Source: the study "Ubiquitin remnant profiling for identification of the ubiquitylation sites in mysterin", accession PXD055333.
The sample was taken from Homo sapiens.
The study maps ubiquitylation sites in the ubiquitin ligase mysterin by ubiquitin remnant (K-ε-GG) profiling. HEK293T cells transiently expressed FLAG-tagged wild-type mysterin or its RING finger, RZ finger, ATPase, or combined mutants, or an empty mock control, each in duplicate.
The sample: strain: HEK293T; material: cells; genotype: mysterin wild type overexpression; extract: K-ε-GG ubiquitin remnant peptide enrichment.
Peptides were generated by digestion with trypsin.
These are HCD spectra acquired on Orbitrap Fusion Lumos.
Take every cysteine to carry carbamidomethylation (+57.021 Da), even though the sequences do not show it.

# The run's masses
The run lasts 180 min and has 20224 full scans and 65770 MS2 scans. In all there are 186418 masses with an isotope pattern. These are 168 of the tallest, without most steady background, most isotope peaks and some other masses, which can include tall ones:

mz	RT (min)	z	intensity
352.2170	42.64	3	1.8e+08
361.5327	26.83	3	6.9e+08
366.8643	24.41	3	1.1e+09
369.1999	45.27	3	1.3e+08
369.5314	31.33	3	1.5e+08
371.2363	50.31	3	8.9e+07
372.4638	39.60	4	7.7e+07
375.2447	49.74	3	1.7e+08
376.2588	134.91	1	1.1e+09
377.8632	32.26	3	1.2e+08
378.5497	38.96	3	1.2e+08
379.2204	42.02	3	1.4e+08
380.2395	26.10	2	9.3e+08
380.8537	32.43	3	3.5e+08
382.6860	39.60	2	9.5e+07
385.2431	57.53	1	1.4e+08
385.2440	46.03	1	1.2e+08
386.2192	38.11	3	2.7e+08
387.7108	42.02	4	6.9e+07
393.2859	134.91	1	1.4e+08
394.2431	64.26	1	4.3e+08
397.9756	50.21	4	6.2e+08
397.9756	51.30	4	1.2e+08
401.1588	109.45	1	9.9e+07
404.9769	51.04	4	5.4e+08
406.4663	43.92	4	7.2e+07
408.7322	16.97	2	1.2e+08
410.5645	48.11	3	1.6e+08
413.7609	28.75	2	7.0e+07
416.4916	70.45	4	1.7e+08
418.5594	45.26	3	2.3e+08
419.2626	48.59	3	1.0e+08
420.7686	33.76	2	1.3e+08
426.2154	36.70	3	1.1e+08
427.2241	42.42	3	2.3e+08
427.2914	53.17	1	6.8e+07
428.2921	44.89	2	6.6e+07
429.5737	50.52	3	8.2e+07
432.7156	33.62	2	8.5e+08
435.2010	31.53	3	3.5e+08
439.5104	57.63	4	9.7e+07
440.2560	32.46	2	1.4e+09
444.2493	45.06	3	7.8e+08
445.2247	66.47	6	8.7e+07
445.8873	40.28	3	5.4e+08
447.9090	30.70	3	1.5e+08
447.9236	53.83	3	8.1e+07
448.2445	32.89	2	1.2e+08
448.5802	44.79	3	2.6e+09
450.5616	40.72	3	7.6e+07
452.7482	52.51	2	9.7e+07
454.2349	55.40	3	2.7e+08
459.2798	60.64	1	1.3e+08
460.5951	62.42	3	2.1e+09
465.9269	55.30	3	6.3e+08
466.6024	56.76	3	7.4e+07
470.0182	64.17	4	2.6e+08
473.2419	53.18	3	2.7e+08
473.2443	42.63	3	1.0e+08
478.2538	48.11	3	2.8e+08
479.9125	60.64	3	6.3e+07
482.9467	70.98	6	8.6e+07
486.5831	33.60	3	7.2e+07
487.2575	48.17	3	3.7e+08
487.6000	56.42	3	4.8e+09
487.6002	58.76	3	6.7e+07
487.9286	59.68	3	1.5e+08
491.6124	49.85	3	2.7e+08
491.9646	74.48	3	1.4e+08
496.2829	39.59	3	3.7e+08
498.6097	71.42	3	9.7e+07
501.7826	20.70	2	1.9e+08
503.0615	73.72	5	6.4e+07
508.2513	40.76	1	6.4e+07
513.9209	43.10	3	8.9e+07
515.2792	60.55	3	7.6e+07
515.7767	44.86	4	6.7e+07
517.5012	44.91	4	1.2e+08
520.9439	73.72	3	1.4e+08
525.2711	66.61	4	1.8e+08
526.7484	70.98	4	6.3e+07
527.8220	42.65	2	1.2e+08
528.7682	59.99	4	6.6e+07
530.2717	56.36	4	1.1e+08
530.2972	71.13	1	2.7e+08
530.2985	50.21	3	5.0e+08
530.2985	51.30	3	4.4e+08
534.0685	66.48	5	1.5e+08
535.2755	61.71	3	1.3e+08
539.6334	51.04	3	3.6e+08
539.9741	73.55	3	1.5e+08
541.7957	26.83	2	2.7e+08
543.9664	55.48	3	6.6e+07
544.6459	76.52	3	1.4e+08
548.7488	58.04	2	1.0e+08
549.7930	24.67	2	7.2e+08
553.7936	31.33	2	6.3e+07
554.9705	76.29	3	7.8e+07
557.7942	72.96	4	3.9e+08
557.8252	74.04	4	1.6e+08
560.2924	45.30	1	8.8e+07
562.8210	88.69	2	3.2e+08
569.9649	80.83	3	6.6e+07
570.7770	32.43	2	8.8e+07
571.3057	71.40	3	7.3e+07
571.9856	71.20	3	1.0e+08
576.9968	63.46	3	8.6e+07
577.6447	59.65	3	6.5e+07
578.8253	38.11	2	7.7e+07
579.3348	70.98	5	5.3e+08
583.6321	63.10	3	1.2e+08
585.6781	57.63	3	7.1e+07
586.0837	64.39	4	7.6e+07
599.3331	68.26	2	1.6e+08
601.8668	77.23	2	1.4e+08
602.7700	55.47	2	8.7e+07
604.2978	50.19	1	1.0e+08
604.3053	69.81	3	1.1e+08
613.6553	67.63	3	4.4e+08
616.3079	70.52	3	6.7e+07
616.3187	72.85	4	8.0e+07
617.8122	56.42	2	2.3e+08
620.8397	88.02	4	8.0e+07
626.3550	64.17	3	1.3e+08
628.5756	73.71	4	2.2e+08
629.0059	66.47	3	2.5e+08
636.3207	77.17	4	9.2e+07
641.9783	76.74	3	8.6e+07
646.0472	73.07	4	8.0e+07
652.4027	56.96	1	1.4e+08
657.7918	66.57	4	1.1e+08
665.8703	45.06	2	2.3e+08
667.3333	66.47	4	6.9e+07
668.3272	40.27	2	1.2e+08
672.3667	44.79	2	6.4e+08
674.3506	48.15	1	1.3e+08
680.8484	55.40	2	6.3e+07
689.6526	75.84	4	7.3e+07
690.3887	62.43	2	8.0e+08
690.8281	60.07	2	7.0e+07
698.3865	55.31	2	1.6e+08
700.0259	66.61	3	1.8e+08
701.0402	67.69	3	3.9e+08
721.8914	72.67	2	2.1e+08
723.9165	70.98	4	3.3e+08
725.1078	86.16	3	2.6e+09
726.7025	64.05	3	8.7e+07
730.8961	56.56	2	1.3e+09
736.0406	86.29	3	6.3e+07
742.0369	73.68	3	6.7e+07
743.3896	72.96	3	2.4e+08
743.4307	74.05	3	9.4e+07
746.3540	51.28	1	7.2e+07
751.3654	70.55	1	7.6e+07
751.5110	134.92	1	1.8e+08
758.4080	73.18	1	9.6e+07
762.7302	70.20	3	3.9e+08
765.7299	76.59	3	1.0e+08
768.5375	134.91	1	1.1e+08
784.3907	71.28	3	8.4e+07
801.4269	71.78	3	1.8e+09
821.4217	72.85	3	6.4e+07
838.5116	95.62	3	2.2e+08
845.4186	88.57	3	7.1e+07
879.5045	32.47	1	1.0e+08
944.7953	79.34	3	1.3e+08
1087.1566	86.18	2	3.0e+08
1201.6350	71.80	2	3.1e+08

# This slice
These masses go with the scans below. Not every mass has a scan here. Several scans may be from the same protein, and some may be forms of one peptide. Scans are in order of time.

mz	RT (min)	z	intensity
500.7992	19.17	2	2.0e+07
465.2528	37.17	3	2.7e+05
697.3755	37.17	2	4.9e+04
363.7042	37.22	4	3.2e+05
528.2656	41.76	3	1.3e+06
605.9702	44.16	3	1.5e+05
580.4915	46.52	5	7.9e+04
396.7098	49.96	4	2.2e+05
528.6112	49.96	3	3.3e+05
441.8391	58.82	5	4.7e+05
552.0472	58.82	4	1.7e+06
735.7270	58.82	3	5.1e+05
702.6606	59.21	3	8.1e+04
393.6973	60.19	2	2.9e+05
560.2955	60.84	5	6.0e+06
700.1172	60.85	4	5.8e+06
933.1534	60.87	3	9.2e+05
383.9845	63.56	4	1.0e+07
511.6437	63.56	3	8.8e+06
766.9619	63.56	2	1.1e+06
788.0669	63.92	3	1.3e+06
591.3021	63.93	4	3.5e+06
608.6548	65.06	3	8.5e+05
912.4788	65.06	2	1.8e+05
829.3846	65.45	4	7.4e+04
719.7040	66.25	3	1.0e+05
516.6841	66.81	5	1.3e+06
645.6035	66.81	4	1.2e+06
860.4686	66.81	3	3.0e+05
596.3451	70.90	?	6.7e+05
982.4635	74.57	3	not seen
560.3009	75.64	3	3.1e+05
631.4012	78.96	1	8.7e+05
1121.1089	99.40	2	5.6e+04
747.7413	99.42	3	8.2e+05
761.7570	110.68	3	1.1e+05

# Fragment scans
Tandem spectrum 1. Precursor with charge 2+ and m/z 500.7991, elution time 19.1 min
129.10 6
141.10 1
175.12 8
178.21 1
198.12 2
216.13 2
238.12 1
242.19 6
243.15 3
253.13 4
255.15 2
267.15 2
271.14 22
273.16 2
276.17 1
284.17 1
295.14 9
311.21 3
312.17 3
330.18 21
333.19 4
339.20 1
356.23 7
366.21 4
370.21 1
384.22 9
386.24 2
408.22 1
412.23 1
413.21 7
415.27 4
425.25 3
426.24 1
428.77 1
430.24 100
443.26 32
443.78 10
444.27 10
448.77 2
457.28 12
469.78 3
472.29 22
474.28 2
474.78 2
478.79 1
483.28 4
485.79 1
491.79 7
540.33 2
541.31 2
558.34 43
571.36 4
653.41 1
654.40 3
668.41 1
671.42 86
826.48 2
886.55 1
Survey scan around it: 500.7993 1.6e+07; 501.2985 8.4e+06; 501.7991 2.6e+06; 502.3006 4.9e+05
Peak identities: 175.12 -> y1 +R | 276.17 -> y2 +T | 333.19 -> y3 +G | 430.24 -> y4 +P | 558.34 -> y5 +K | 671.42 -> y6 +L | 457.28 -> y7²⁺ +K[GG] | 330.18 -> b2 +SK[GG] | 443.26 -> b3 +L | 571.36 -> b4 +K | 668.41 -> b5 +P | 826.48 -> b7 +GT | 412.23 -> y4-H2O | 413.21 -> y4-NH3 | 540.33 -> y5-H2O | 541.31 -> y5-NH3 | 653.41 -> y6-H2O | 654.40 -> y6-NH3 | 448.77 -> y7-NH3²⁺ | 312.17 -> b2-H2O | 425.25 -> b3-H2O | 415.27 -> a3 | 491.79 -> parent-H2O²⁺ | 242.19 -> internal LK | 356.23 -> internal K[GG]L | 384.22 -> internal KPGT
Assignment: SK[GG]LKPGTR
ID confidence: 0.99
Source protein: 26S proteasome regulatory subunit 10B (PSMC6, P62333)

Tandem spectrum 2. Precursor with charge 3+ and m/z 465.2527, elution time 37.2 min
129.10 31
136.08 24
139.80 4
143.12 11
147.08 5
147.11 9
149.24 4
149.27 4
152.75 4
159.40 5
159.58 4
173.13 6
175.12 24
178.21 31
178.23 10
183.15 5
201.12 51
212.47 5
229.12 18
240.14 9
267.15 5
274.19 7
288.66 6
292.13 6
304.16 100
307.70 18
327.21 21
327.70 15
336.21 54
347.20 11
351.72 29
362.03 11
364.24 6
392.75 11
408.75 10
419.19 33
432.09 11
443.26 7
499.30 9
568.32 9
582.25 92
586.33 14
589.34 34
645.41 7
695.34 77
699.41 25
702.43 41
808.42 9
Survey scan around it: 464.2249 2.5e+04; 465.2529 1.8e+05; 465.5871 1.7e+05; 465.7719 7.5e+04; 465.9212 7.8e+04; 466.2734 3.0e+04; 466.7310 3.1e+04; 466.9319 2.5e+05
Peak identities: 175.12 -> y1 +R | 304.16 -> y2 +E | 419.19 -> y3 +D | 582.25 -> y4 +Y | 695.34 -> y5 +L | 808.42 -> y6 +I | 499.30 -> b3 +KQK[GG] | 586.33 -> b4 +S | 699.41 -> b5 +I | 240.14 -> b2-NH3 | 568.32 -> b4-H2O | 173.13 -> internal SI-CO | 201.12 -> internal SI | 443.26 -> internal K[GG]SI | 136.08 -> Y immonium
Assignment: KQK[GG]SILYDER
ID confidence: 0.95
Source protein: Proteasome subunit alpha type-2 (PSMA2, P25787)

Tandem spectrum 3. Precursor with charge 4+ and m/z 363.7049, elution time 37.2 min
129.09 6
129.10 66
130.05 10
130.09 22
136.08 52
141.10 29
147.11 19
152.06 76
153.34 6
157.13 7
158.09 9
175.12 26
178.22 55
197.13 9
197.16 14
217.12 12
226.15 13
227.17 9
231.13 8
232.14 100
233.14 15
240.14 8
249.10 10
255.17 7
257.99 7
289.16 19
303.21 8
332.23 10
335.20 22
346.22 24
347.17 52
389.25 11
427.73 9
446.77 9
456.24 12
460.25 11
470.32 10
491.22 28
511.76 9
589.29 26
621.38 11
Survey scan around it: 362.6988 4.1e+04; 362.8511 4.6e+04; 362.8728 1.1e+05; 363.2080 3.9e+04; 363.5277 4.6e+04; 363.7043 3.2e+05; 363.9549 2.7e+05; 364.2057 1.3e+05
Peak identities: 175.12 -> y1 +R | 232.14 -> y2 +G | 347.17 -> y3 +D | 460.25 -> y4 +I | 589.29 -> y5 +E | 158.09 -> y1-NH3
Assignment: KLLEHK[GG]EIDGR
ID confidence: 0.75
Not ruled out: K[GG]LLEHKEIDGR (confidence 0.20)
The doubt is over which residue is modified.
Source protein: 26S proteasome regulatory subunit 10B (PSMC6, P62333)

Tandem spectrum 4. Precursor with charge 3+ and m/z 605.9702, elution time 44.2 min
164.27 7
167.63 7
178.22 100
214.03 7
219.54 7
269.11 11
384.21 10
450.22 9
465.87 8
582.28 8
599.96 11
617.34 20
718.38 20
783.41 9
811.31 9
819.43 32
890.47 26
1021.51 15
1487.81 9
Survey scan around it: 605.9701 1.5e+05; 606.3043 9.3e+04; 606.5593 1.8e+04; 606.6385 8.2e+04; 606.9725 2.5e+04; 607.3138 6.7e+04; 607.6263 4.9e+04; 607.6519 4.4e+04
Peak identities: 617.34 -> y6 | 718.38 -> y7 +T | 819.43 -> y8 +T | 890.47 -> y9 +A | 1021.51 -> y10 +M | 269.11 -> b2 +HM
Assignment: HMGGAK[GG]VMATTGGTNLR
ID confidence: 0.90
Source protein: Probable ATP-dependent RNA helicase DDX6 (DDX6, P26196)

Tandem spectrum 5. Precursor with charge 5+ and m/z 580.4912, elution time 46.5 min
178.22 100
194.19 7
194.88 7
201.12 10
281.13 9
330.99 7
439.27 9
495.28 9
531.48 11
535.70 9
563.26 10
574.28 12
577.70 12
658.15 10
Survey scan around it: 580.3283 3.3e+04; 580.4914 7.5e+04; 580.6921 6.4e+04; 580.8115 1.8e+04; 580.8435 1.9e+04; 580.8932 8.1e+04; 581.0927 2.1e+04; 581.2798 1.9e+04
Peak identities: nothing assigned
Assignment: not identified

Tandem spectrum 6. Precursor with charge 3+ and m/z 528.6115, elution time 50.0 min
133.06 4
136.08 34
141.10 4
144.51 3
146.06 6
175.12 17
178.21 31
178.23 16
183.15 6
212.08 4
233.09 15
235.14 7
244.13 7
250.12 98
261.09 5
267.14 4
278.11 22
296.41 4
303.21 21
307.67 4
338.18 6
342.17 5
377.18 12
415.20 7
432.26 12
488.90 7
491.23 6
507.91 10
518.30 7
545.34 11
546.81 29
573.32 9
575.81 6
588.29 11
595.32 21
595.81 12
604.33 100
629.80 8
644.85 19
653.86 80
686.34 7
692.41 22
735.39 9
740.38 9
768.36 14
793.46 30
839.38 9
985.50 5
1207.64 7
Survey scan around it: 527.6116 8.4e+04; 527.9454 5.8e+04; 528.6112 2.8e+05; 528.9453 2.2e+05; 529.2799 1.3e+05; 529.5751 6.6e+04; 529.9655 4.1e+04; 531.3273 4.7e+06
Peak identities: 175.12 -> y1 +R | 303.21 -> y2 +K | 432.26 -> y3 +E | 545.34 -> y4 +L | 692.41 -> y5 +F | 793.46 -> y6 +T | 518.30 -> y7²⁺ +K[GG] | 546.81 -> y8²⁺ +G | 1207.64 -> y9 +N[Deamidated] | 604.33 -> y9²⁺ | 653.86 -> y10²⁺ +V | 735.39 -> y11²⁺ +Y | 278.11 -> b2 +NY | 377.18 -> b3 +V | 595.32 -> y9-H2O²⁺ | 595.81 -> y9-NH3²⁺ | 644.85 -> y10-H2O²⁺ | 261.09 -> b2-NH3 | 250.12 -> a2 | 415.20 -> internal N[Deamidated]GK[GG] | 136.08 -> Y immonium
Assignment: NYVN[Deamidated]GK[GG]TFLEKR
ID confidence: 0.90
Source protein: Proteasome subunit alpha type-2 (PSMA2, P25787)

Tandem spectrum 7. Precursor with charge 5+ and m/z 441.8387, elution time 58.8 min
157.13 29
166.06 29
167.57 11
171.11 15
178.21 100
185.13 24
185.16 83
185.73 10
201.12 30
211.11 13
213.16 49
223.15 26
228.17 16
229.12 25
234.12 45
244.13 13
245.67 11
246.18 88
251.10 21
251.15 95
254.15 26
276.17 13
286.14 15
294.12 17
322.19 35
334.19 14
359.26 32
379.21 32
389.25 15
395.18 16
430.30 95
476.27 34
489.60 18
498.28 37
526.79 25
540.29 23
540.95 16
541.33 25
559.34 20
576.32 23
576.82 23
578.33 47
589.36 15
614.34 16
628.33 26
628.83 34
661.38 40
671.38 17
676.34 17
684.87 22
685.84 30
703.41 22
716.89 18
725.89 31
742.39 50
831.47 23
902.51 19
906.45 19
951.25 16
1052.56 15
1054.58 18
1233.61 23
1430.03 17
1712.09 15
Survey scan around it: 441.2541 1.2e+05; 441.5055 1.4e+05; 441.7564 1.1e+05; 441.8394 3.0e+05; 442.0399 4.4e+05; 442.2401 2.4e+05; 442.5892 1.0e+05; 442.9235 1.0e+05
Peak identities: 246.18 -> y2 +VK | 359.26 -> y3 +I | 430.30 -> y4 +A | 559.34 -> y5 +E | 540.29 -> y9²⁺ | 251.15 -> b2 +IH | 322.19 -> b3 +A | 379.21 -> b4 +G | 628.33 -> b11²⁺ | 684.87 -> b12²⁺ +I | 742.39 -> b13²⁺ +D | 228.17 -> y2-H2O | 541.33 -> y5-H2O | 1052.56 -> b9-NH3 | 526.79 -> b9-NH3²⁺ | 223.15 -> a2 | 628.83 -> b11²⁺ iso1
Assignment: IHAGPITK[GG]HGEIDYEAIVK
ID confidence: 0.99
Source protein: 26S proteasome regulatory subunit 10B (PSMC6, P62333)

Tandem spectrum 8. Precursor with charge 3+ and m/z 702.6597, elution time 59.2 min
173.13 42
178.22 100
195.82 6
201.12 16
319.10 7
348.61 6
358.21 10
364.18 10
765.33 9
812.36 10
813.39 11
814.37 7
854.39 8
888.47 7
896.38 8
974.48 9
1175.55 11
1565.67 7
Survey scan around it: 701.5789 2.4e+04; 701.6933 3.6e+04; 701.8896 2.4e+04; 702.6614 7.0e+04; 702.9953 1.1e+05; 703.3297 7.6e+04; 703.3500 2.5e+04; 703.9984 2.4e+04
Peak identities: 358.21 -> y2 +K[GG]P | 201.12 -> b2 +SL | 364.18 -> b3 +Y | 812.36 -> y6-H2O | 173.13 -> a2
Assignment: SLYVAEYHSEPVEDEK[GG]P
ID confidence: 0.50
Source protein: Probable ATP-dependent RNA helicase DDX6 (DDX6, P26196), if the peptide is right

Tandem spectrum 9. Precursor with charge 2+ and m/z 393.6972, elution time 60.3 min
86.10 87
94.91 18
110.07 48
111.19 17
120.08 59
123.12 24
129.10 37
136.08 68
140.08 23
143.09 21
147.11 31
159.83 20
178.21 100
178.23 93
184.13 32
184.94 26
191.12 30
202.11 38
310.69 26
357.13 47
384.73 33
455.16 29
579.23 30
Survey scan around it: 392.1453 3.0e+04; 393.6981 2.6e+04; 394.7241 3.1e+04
Peak identities: nothing assigned
Assignment: no reliable match

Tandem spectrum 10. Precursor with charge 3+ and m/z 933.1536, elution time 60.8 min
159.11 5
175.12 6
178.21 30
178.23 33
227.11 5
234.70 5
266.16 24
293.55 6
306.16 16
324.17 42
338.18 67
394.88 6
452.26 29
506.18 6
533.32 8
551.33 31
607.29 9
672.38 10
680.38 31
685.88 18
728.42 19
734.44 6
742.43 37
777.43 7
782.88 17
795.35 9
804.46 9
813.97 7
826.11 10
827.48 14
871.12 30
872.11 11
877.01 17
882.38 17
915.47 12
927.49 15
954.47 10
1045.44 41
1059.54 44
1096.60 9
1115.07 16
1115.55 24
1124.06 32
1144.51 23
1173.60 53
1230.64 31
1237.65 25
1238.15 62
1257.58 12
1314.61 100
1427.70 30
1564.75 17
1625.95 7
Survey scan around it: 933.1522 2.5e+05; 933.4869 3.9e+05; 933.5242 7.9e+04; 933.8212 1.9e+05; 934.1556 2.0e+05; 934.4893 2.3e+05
Peak identities: 175.12 -> y1 +R | 338.18 -> y2 +Y | 227.11 -> y3²⁺ +D | 607.29 -> y5 +GP | 795.35 -> y7 +GM | 882.38 -> y8 +S | 1045.44 -> y9 +Y | 1144.51 -> y10 +V | 1257.58 -> y11 +L | 1314.61 -> y12 +G | 1427.70 -> y13 +I | 1564.75 -> y14 +H | 782.88 -> y14²⁺ | 954.47 -> y16²⁺ +TK[GG] | 1059.54 -> y18²⁺ +PI | 1124.06 -> y19²⁺ +E | 1173.60 -> y20²⁺ +V | 1237.65 -> y21²⁺ +K | 871.12 -> y22³⁺ +H | 324.17 -> b3 +SVH | 452.26 -> b4 +K | 551.33 -> b5 +V | 680.38 -> b6 +E | 777.43 -> b7 +P | 685.88 -> b11²⁺ | 742.43 -> b12²⁺ +I | 827.48 -> b14²⁺ +GL | 877.01 -> b15²⁺ +V | 1230.64 -> b22²⁺ | 1115.07 -> y19-H2O²⁺ | 1115.55 -> y19-NH3²⁺ | 306.16 -> b3-H2O | 533.32 -> b5-H2O | 159.11 -> a2 | 927.49 -> parent-NH3³⁺ | 266.16 -> internal HK | 1238.15 -> y21²⁺ iso1
Assignment: SVHKVEPITK[GG]HIGLVYSGMGPDYR
ID confidence: 0.99
Source protein: Proteasome subunit alpha type-2 (PSMA2, P25787)

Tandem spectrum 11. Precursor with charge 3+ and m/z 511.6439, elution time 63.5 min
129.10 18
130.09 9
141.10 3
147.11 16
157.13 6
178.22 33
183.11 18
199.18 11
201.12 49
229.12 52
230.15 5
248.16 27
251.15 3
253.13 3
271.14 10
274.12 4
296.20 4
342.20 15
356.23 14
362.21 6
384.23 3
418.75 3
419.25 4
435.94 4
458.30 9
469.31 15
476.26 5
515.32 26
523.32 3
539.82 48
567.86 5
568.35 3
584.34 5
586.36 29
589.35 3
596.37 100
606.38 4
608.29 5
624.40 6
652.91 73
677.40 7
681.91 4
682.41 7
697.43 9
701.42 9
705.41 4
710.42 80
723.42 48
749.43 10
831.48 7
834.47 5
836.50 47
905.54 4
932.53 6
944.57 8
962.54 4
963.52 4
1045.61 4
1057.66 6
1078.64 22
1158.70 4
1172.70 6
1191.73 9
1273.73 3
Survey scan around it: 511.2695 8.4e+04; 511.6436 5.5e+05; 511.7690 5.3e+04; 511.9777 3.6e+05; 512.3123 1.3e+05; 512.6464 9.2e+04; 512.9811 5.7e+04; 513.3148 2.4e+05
Peak identities: 147.11 -> y1 +K | 248.16 -> y2 +T | 458.30 -> y4 +PI | 515.32 -> y5 +G | 586.36 -> y6 +A | 723.42 -> y7 +H | 362.21 -> y7²⁺ | 836.50 -> y8 +I | 418.75 -> y8²⁺ | 1078.64 -> y9 +K[GG] | 539.82 -> y9²⁺ | 1191.73 -> y10 +L | 596.37 -> y10²⁺ | 652.91 -> y11²⁺ +I | 710.42 -> y12²⁺ +D | 229.12 -> b2 +LD | 342.20 -> b3 +I | 697.43 -> b5 +LK[GG] | 129.10 -> y1-H2O | 130.09 -> y1-NH3 | 230.15 -> y2-H2O | 568.35 -> y6-H2O | 705.41 -> y7-H2O | 701.42 -> y12-H2O²⁺ | 201.12 -> a2 | 251.15 -> internal IH | 356.23 -> internal LK[GG] | 469.31 -> internal ILK[GG] | 584.34 -> internal DILK[GG] | 606.38 -> internal LK[GG]IH
Assignment: LDILK[GG]IHAGPITK
ID confidence: 0.99
Source protein: 26S proteasome regulatory subunit 10B (PSMC6, P62333)

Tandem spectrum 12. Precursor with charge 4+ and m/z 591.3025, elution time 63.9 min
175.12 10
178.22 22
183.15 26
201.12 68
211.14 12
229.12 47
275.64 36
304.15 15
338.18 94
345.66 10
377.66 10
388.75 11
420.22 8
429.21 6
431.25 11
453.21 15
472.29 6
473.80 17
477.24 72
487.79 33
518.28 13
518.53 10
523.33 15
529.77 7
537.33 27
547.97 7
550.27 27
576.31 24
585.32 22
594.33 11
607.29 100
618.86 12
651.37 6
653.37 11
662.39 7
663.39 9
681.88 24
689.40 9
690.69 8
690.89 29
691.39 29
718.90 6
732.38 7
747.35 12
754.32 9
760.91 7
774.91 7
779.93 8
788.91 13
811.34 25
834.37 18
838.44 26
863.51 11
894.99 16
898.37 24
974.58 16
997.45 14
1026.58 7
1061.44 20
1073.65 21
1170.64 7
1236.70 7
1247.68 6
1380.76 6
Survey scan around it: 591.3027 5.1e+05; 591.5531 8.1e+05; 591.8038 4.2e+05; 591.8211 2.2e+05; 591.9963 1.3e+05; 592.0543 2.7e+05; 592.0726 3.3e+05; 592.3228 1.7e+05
Against scan 10, this peptide measures about 435.26 Da lighter. The peaks in common include scan 10's y1, y2 and y5.
Peak identities: 175.12 -> y1 +R | 338.18 -> y2 +Y | 453.21 -> y3 +D | 550.27 -> y4 +P | 275.64 -> y4²⁺ | 607.29 -> y5 +G | 304.15 -> y5²⁺ | 754.32 -> y6 +M[Oxidation] | 377.66 -> y6²⁺ | 811.34 -> y7 +G | 898.37 -> y8 +S | 1061.44 -> y9 +Y | 229.12 -> b2 +VE | 345.66 -> y6-CH4SO²⁺ | 747.35 -> y7-CH4SO | 834.37 -> y8-CH4SO | 997.45 -> y9-CH4SO | 201.12 -> a2 | 183.15 -> internal PI-CO | 211.14 -> internal PI | 691.39 -> internal PITK[GG]H
Assignment: VEPITK[GG]HIGLVYSGM[Oxidation]GPDYR
ID confidence: 0.99
Source protein: Proteasome subunit alpha type-2 (PSMA2, P25787)

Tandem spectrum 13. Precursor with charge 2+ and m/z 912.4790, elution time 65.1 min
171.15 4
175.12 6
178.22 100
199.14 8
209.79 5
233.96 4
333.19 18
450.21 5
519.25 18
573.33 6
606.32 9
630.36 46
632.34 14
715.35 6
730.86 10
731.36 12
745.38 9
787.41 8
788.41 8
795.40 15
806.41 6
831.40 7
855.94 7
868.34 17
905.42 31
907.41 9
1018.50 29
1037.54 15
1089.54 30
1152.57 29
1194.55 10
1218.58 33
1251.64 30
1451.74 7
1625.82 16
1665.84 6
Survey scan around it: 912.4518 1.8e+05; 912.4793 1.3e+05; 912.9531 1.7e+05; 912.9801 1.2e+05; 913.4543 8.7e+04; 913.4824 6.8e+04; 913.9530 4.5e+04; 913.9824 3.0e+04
Peak identities: 175.12 -> y1 +R | 333.19 -> y3 +SA | 519.25 -> y5 +GE | 632.34 -> y6 +I | 795.40 -> y7 +Y | 1037.54 -> y8 +K[GG] | 1152.57 -> y9 +D | 1251.64 -> y10 +V | 1451.74 -> y12 +SI | 1625.82 -> y14 +SS | 199.14 -> b2 +VV | 573.33 -> b6 | 787.41 -> b8 +VD | 171.15 -> a2 | 788.41 -> b8 iso1
Assignment: VVSSSIVDK[GG]YIGESAR
ID confidence: 0.99
Source protein: 26S proteasome regulatory subunit 10B (PSMC6, P62333)

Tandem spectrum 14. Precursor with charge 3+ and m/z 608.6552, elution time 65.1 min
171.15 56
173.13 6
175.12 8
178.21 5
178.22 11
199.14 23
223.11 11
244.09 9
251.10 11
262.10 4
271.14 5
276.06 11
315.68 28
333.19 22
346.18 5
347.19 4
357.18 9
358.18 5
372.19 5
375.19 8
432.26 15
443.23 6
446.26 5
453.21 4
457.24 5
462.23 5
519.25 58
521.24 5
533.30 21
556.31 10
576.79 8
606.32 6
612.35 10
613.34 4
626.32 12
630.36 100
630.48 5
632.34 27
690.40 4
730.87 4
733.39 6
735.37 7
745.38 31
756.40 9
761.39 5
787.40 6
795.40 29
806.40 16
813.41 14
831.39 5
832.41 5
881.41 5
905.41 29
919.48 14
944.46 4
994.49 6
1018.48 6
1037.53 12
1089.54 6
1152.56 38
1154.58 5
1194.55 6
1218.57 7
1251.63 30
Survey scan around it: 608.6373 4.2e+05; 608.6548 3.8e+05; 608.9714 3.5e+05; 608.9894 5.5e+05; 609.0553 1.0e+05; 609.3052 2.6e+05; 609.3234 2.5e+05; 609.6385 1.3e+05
Same neutral mass as scan 13, in a different charge state and at about the same time. Shared peaks include that scan's y1, y3, y5, y6, y7, y8, y9 and y10.
Peak identities: 175.12 -> y1 +R | 333.19 -> y3 +SA | 462.23 -> y4 +E | 519.25 -> y5 +G | 632.34 -> y6 +I | 795.40 -> y7 +Y | 1037.53 -> y8 +K[GG] | 1152.56 -> y9 +D | 576.79 -> y9²⁺ | 1251.63 -> y10 +V | 626.32 -> y10²⁺ | 813.41 -> y14²⁺ | 199.14 -> b2 +VV | 223.11 -> y4-NH3²⁺ | 761.39 -> y13-NH3²⁺ | 171.15 -> a2 | 244.09 -> internal SSS-H2O | 262.10 -> internal SSS | 375.19 -> internal SSSI | 457.24 -> internal VDK[GG]
Assignment: VVSSSIVDK[GG]YIGESAR
ID confidence: 0.99
Source protein: 26S proteasome regulatory subunit 10B (PSMC6, P62333)

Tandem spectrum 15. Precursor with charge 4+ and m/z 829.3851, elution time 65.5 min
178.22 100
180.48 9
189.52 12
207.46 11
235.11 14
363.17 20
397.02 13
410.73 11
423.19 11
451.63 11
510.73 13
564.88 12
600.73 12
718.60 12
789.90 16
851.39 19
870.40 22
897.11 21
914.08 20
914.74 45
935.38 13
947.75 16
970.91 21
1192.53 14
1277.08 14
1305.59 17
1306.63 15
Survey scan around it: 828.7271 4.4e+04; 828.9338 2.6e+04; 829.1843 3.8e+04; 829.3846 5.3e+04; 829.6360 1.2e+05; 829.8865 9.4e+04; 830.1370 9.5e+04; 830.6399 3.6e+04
Peak identities: 970.91 -> y16²⁺ | 1192.53 -> y20²⁺ | 851.39 -> y22³⁺ +PA | 870.40 -> y23³⁺ +G | 914.08 -> y24³⁺ +M | 235.11 -> b2 +YA | 363.17 -> b3 +Q | 1277.08 -> b23²⁺
Assignment: YAQLVMGPAGSGK[GG]STYCATMVQHCEALNR
ID confidence: 0.90
Source protein: GPN-loop GTPase 3 (GPN3, Q9UHW5)

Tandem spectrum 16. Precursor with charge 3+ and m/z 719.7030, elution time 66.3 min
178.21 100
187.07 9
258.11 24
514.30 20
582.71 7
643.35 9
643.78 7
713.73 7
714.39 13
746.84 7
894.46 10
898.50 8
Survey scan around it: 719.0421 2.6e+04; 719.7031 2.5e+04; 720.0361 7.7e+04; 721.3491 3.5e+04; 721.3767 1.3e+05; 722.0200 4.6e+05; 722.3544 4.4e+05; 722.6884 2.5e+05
Peak identities: 514.30 -> y4 | 643.35 -> y5 +E | 714.39 -> y6 +A | 187.07 -> b2 +AD | 258.11 -> b3 +A
Assignment: ADAIFQEGIQQK[GG]AEPLER
ID confidence: 0.90
Source protein: Mitotic checkpoint serine/threonine-protein kinase BUB1 beta (BUB1B, O60566)

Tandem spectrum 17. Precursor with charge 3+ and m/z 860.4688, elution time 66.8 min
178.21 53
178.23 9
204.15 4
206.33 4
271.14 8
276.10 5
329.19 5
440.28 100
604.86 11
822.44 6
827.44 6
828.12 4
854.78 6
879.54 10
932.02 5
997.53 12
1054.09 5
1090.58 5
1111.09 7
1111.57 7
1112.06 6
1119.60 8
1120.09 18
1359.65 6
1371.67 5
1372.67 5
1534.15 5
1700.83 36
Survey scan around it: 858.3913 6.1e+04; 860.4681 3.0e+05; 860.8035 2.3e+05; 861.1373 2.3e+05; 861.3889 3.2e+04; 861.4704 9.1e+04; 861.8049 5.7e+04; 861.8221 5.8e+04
Peak identities: 329.19 -> y3 +PGR | 879.54 -> y8 | 440.28 -> y8²⁺ | 604.86 -> y11²⁺ +TLD | 932.02 -> y17²⁺ | 997.53 -> y18²⁺ +M | 1054.09 -> y19²⁺ +I | 1119.60 -> y20²⁺ +M | 827.44 -> y21³⁺ +K[GG] | 1371.67 -> b11 | 1700.83 -> b14 +TLD | 1111.09 -> y20-NH3²⁺ | 854.78 -> parent-NH3³⁺ | 1120.09 -> y20²⁺ iso1 | 1372.67 -> b11 iso1
Assignment: VK[GG]MIMATNRPDTLDPALLRPGR
ID confidence: 0.90
Source protein: 26S proteasome regulatory subunit 10B (PSMC6, P62333)

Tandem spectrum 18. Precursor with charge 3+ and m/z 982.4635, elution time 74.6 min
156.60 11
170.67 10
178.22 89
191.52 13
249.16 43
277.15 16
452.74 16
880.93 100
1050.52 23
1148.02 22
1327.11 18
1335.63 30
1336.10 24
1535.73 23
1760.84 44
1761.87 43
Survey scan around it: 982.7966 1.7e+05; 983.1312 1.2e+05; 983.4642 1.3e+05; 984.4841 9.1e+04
Peak identities: 1050.52 -> y9 | 1535.73 -> y13 | 1760.84 -> y15 +PQ | 880.93 -> y15²⁺ | 1148.02 -> y19²⁺ | 277.15 -> b2 +YI | 249.16 -> a2
Assignment: YISWTEQNYPQGGK[GG]ESNMSTLLER
ID confidence: 0.60
Source protein: Mitotic checkpoint serine/threonine-protein kinase BUB1 beta (BUB1B, O60566), if the peptide is right

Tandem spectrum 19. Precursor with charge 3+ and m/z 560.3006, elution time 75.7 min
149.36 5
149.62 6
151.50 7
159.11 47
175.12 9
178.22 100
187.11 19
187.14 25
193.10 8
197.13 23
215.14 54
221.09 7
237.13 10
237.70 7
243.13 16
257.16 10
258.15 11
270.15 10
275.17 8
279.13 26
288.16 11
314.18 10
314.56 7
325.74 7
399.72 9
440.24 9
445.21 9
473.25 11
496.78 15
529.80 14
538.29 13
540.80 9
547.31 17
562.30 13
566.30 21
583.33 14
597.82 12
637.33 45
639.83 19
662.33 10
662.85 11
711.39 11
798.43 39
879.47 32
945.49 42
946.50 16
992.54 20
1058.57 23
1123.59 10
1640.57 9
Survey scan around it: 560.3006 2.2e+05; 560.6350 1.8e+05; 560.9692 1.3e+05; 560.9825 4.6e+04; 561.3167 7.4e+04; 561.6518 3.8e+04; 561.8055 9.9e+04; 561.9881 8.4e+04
Peak identities: 275.17 -> y2 +QK | 566.30 -> y4 +YQ | 637.33 -> y5 +A | 879.47 -> y6 +K[GG] | 440.24 -> y6²⁺ | 992.54 -> y7 +L | 496.78 -> y7²⁺ | 1123.59 -> y8 +M | 562.30 -> y8²⁺ | 597.82 -> y9²⁺ +A | 662.33 -> y10²⁺ +E | 243.13 -> b2 +EI | 257.16 -> y2-H2O | 258.15 -> y2-NH3 | 538.29 -> b5-H2O | 215.14 -> a2
Assignment: EIIEAMLK[GG]AYQQK
ID confidence: 0.99
Source protein: Lysosome membrane protein 2 (SCARB2, Q14108)
Further peaks fit a co-eluting peptide: SVTLGYLFSQGHLTR [z=3] - 175.12 -> y1 | 187.11 -> b2 | 288.16 -> b3 | 583.33 -> y5 | 711.39 -> y6 | 798.43 -> y7 | 945.49 -> y8 | 1058.57 -> y9

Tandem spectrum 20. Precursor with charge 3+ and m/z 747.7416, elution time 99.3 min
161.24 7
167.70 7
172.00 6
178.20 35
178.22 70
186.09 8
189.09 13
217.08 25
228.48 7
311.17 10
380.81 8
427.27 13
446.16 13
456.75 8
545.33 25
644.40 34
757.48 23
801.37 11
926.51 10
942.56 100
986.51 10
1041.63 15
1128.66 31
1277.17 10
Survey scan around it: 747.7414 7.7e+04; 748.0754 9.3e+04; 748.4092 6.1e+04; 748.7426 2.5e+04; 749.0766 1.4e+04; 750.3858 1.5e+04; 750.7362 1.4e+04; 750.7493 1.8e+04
Peak identities: 545.33 -> y5 | 644.40 -> y6 +V | 757.48 -> y7 +I | 942.56 -> y9 +GQ | 1041.63 -> y10 +V | 1128.66 -> y11 +S | 217.08 -> b2 +SE | 446.16 -> b4 +ND | 801.37 -> b6 +LK[GG] | 189.09 -> a2 | 186.09 -> internal GQ | 427.27 -> internal LK[GG]A
Assignment: SENDLK[GG]ALQSVGQIVGEVLK
ID confidence: 0.90
Source protein: 26S proteasome regulatory subunit 10B (PSMC6, P62333)

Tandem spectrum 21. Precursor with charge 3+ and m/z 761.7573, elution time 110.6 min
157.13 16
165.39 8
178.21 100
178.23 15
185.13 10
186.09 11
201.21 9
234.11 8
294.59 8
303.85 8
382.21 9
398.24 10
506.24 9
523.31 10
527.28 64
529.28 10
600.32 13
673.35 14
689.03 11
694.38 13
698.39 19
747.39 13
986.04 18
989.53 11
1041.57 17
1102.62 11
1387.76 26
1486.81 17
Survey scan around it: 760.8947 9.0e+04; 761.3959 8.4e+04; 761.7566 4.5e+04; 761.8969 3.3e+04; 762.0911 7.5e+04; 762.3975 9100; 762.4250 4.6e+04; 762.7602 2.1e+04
Peak identities: 506.24 -> y4 | 747.39 -> y6 +QL | 989.53 -> y7 +K[GG] | 1102.62 -> y8 +L | 1387.76 -> y11 +GEV | 694.38 -> y11²⁺ | 1486.81 -> y12 +V | 986.04 -> y17²⁺ | 185.13 -> b2 +AL | 1041.57 -> y18-NH3²⁺ | 382.21 -> b4-H2O | 157.13 -> a2 | 398.24 -> internal VGQI
Assignment: ALQSVGQIVGEVLK[GG]QLTEEK
ID confidence: 0.90
Source protein: 26S proteasome regulatory subunit 10B (PSMC6, P62333)

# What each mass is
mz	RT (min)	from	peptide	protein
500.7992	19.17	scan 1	SK[GG]LKPGTR	PSMC6
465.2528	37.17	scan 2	KQK[GG]SILYDER	PSMA2
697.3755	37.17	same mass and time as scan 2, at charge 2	KQK[GG]SILYDER	PSMA2
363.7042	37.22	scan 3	KLLEHK[GG]EIDGR (site uncertain)	PSMC6
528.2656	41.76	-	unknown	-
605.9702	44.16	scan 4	HMGGAK[GG]VMATTGGTNLR	DDX6
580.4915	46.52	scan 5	unknown	-
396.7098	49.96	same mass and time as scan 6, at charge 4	NYVN[Deamidated]GK[GG]TFLEKR	PSMA2
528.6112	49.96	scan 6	NYVN[Deamidated]GK[GG]TFLEKR	PSMA2
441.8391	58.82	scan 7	IHAGPITK[GG]HGEIDYEAIVK	PSMC6
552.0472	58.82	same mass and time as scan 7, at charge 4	IHAGPITK[GG]HGEIDYEAIVK	PSMC6
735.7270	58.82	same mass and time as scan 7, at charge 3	IHAGPITK[GG]HGEIDYEAIVK	PSMC6
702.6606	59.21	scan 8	SLYVAEYHSEPVEDEK[GG]P (uncertain)	DDX6, if the peptide is right
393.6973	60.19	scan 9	unknown	-
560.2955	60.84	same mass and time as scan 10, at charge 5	SVHKVEPITK[GG]HIGLVYSGMGPDYR	PSMA2
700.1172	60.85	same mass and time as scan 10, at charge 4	SVHKVEPITK[GG]HIGLVYSGMGPDYR	PSMA2
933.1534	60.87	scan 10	SVHKVEPITK[GG]HIGLVYSGMGPDYR	PSMA2
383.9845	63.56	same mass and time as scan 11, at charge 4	LDILK[GG]IHAGPITK	PSMC6
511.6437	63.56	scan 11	LDILK[GG]IHAGPITK	PSMC6
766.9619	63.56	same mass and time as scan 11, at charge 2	LDILK[GG]IHAGPITK	PSMC6
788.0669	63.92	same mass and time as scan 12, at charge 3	VEPITK[GG]HIGLVYSGM[Oxidation]GPDYR	PSMA2
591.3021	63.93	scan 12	VEPITK[GG]HIGLVYSGM[Oxidation]GPDYR	PSMA2
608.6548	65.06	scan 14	VVSSSIVDK[GG]YIGESAR	PSMC6
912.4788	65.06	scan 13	VVSSSIVDK[GG]YIGESAR	PSMC6
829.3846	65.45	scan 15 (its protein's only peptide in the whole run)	YAQLVMGPAGSGK[GG]STYCATMVQHCEALNR	GPN3 (rests on one peptide)
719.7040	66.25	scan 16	ADAIFQEGIQQK[GG]AEPLER	BUB1B
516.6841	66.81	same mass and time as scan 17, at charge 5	VK[GG]MIMATNRPDTLDPALLRPGR	PSMC6
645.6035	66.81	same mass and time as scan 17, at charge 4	VK[GG]MIMATNRPDTLDPALLRPGR	PSMC6
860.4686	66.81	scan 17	VK[GG]MIMATNRPDTLDPALLRPGR	PSMC6
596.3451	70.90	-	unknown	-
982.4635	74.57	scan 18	YISWTEQNYPQGGK[GG]ESNMSTLLER (uncertain)	BUB1B, if the peptide is right
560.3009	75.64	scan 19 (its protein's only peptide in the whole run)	EIIEAMLK[GG]AYQQK	SCARB2 (rests on one peptide)
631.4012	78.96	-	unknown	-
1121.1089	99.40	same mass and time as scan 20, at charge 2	SENDLK[GG]ALQSVGQIVGEVLK	PSMC6
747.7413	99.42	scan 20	SENDLK[GG]ALQSVGQIVGEVLK	PSMC6
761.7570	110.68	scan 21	ALQSVGQIVGEVLK[GG]QLTEEK	PSMC6

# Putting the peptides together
- Scans 1, 3, 7, 11, 13, 14, 17, 20 and 21: 8 peptides of 26S proteasome regulatory subunit 10B (PSMC6, P62333). These scans cover residues 15-25, 43-68, 90-97, 198-213, 273-294 and 310-333 of its 389 residues.
- Scans 2, 6, 10 and 12: 4 peptides of Proteasome subunit alpha type-2 (PSMA2, P25787). These scans cover residues 51-84 and 166-177 of its 234 residues.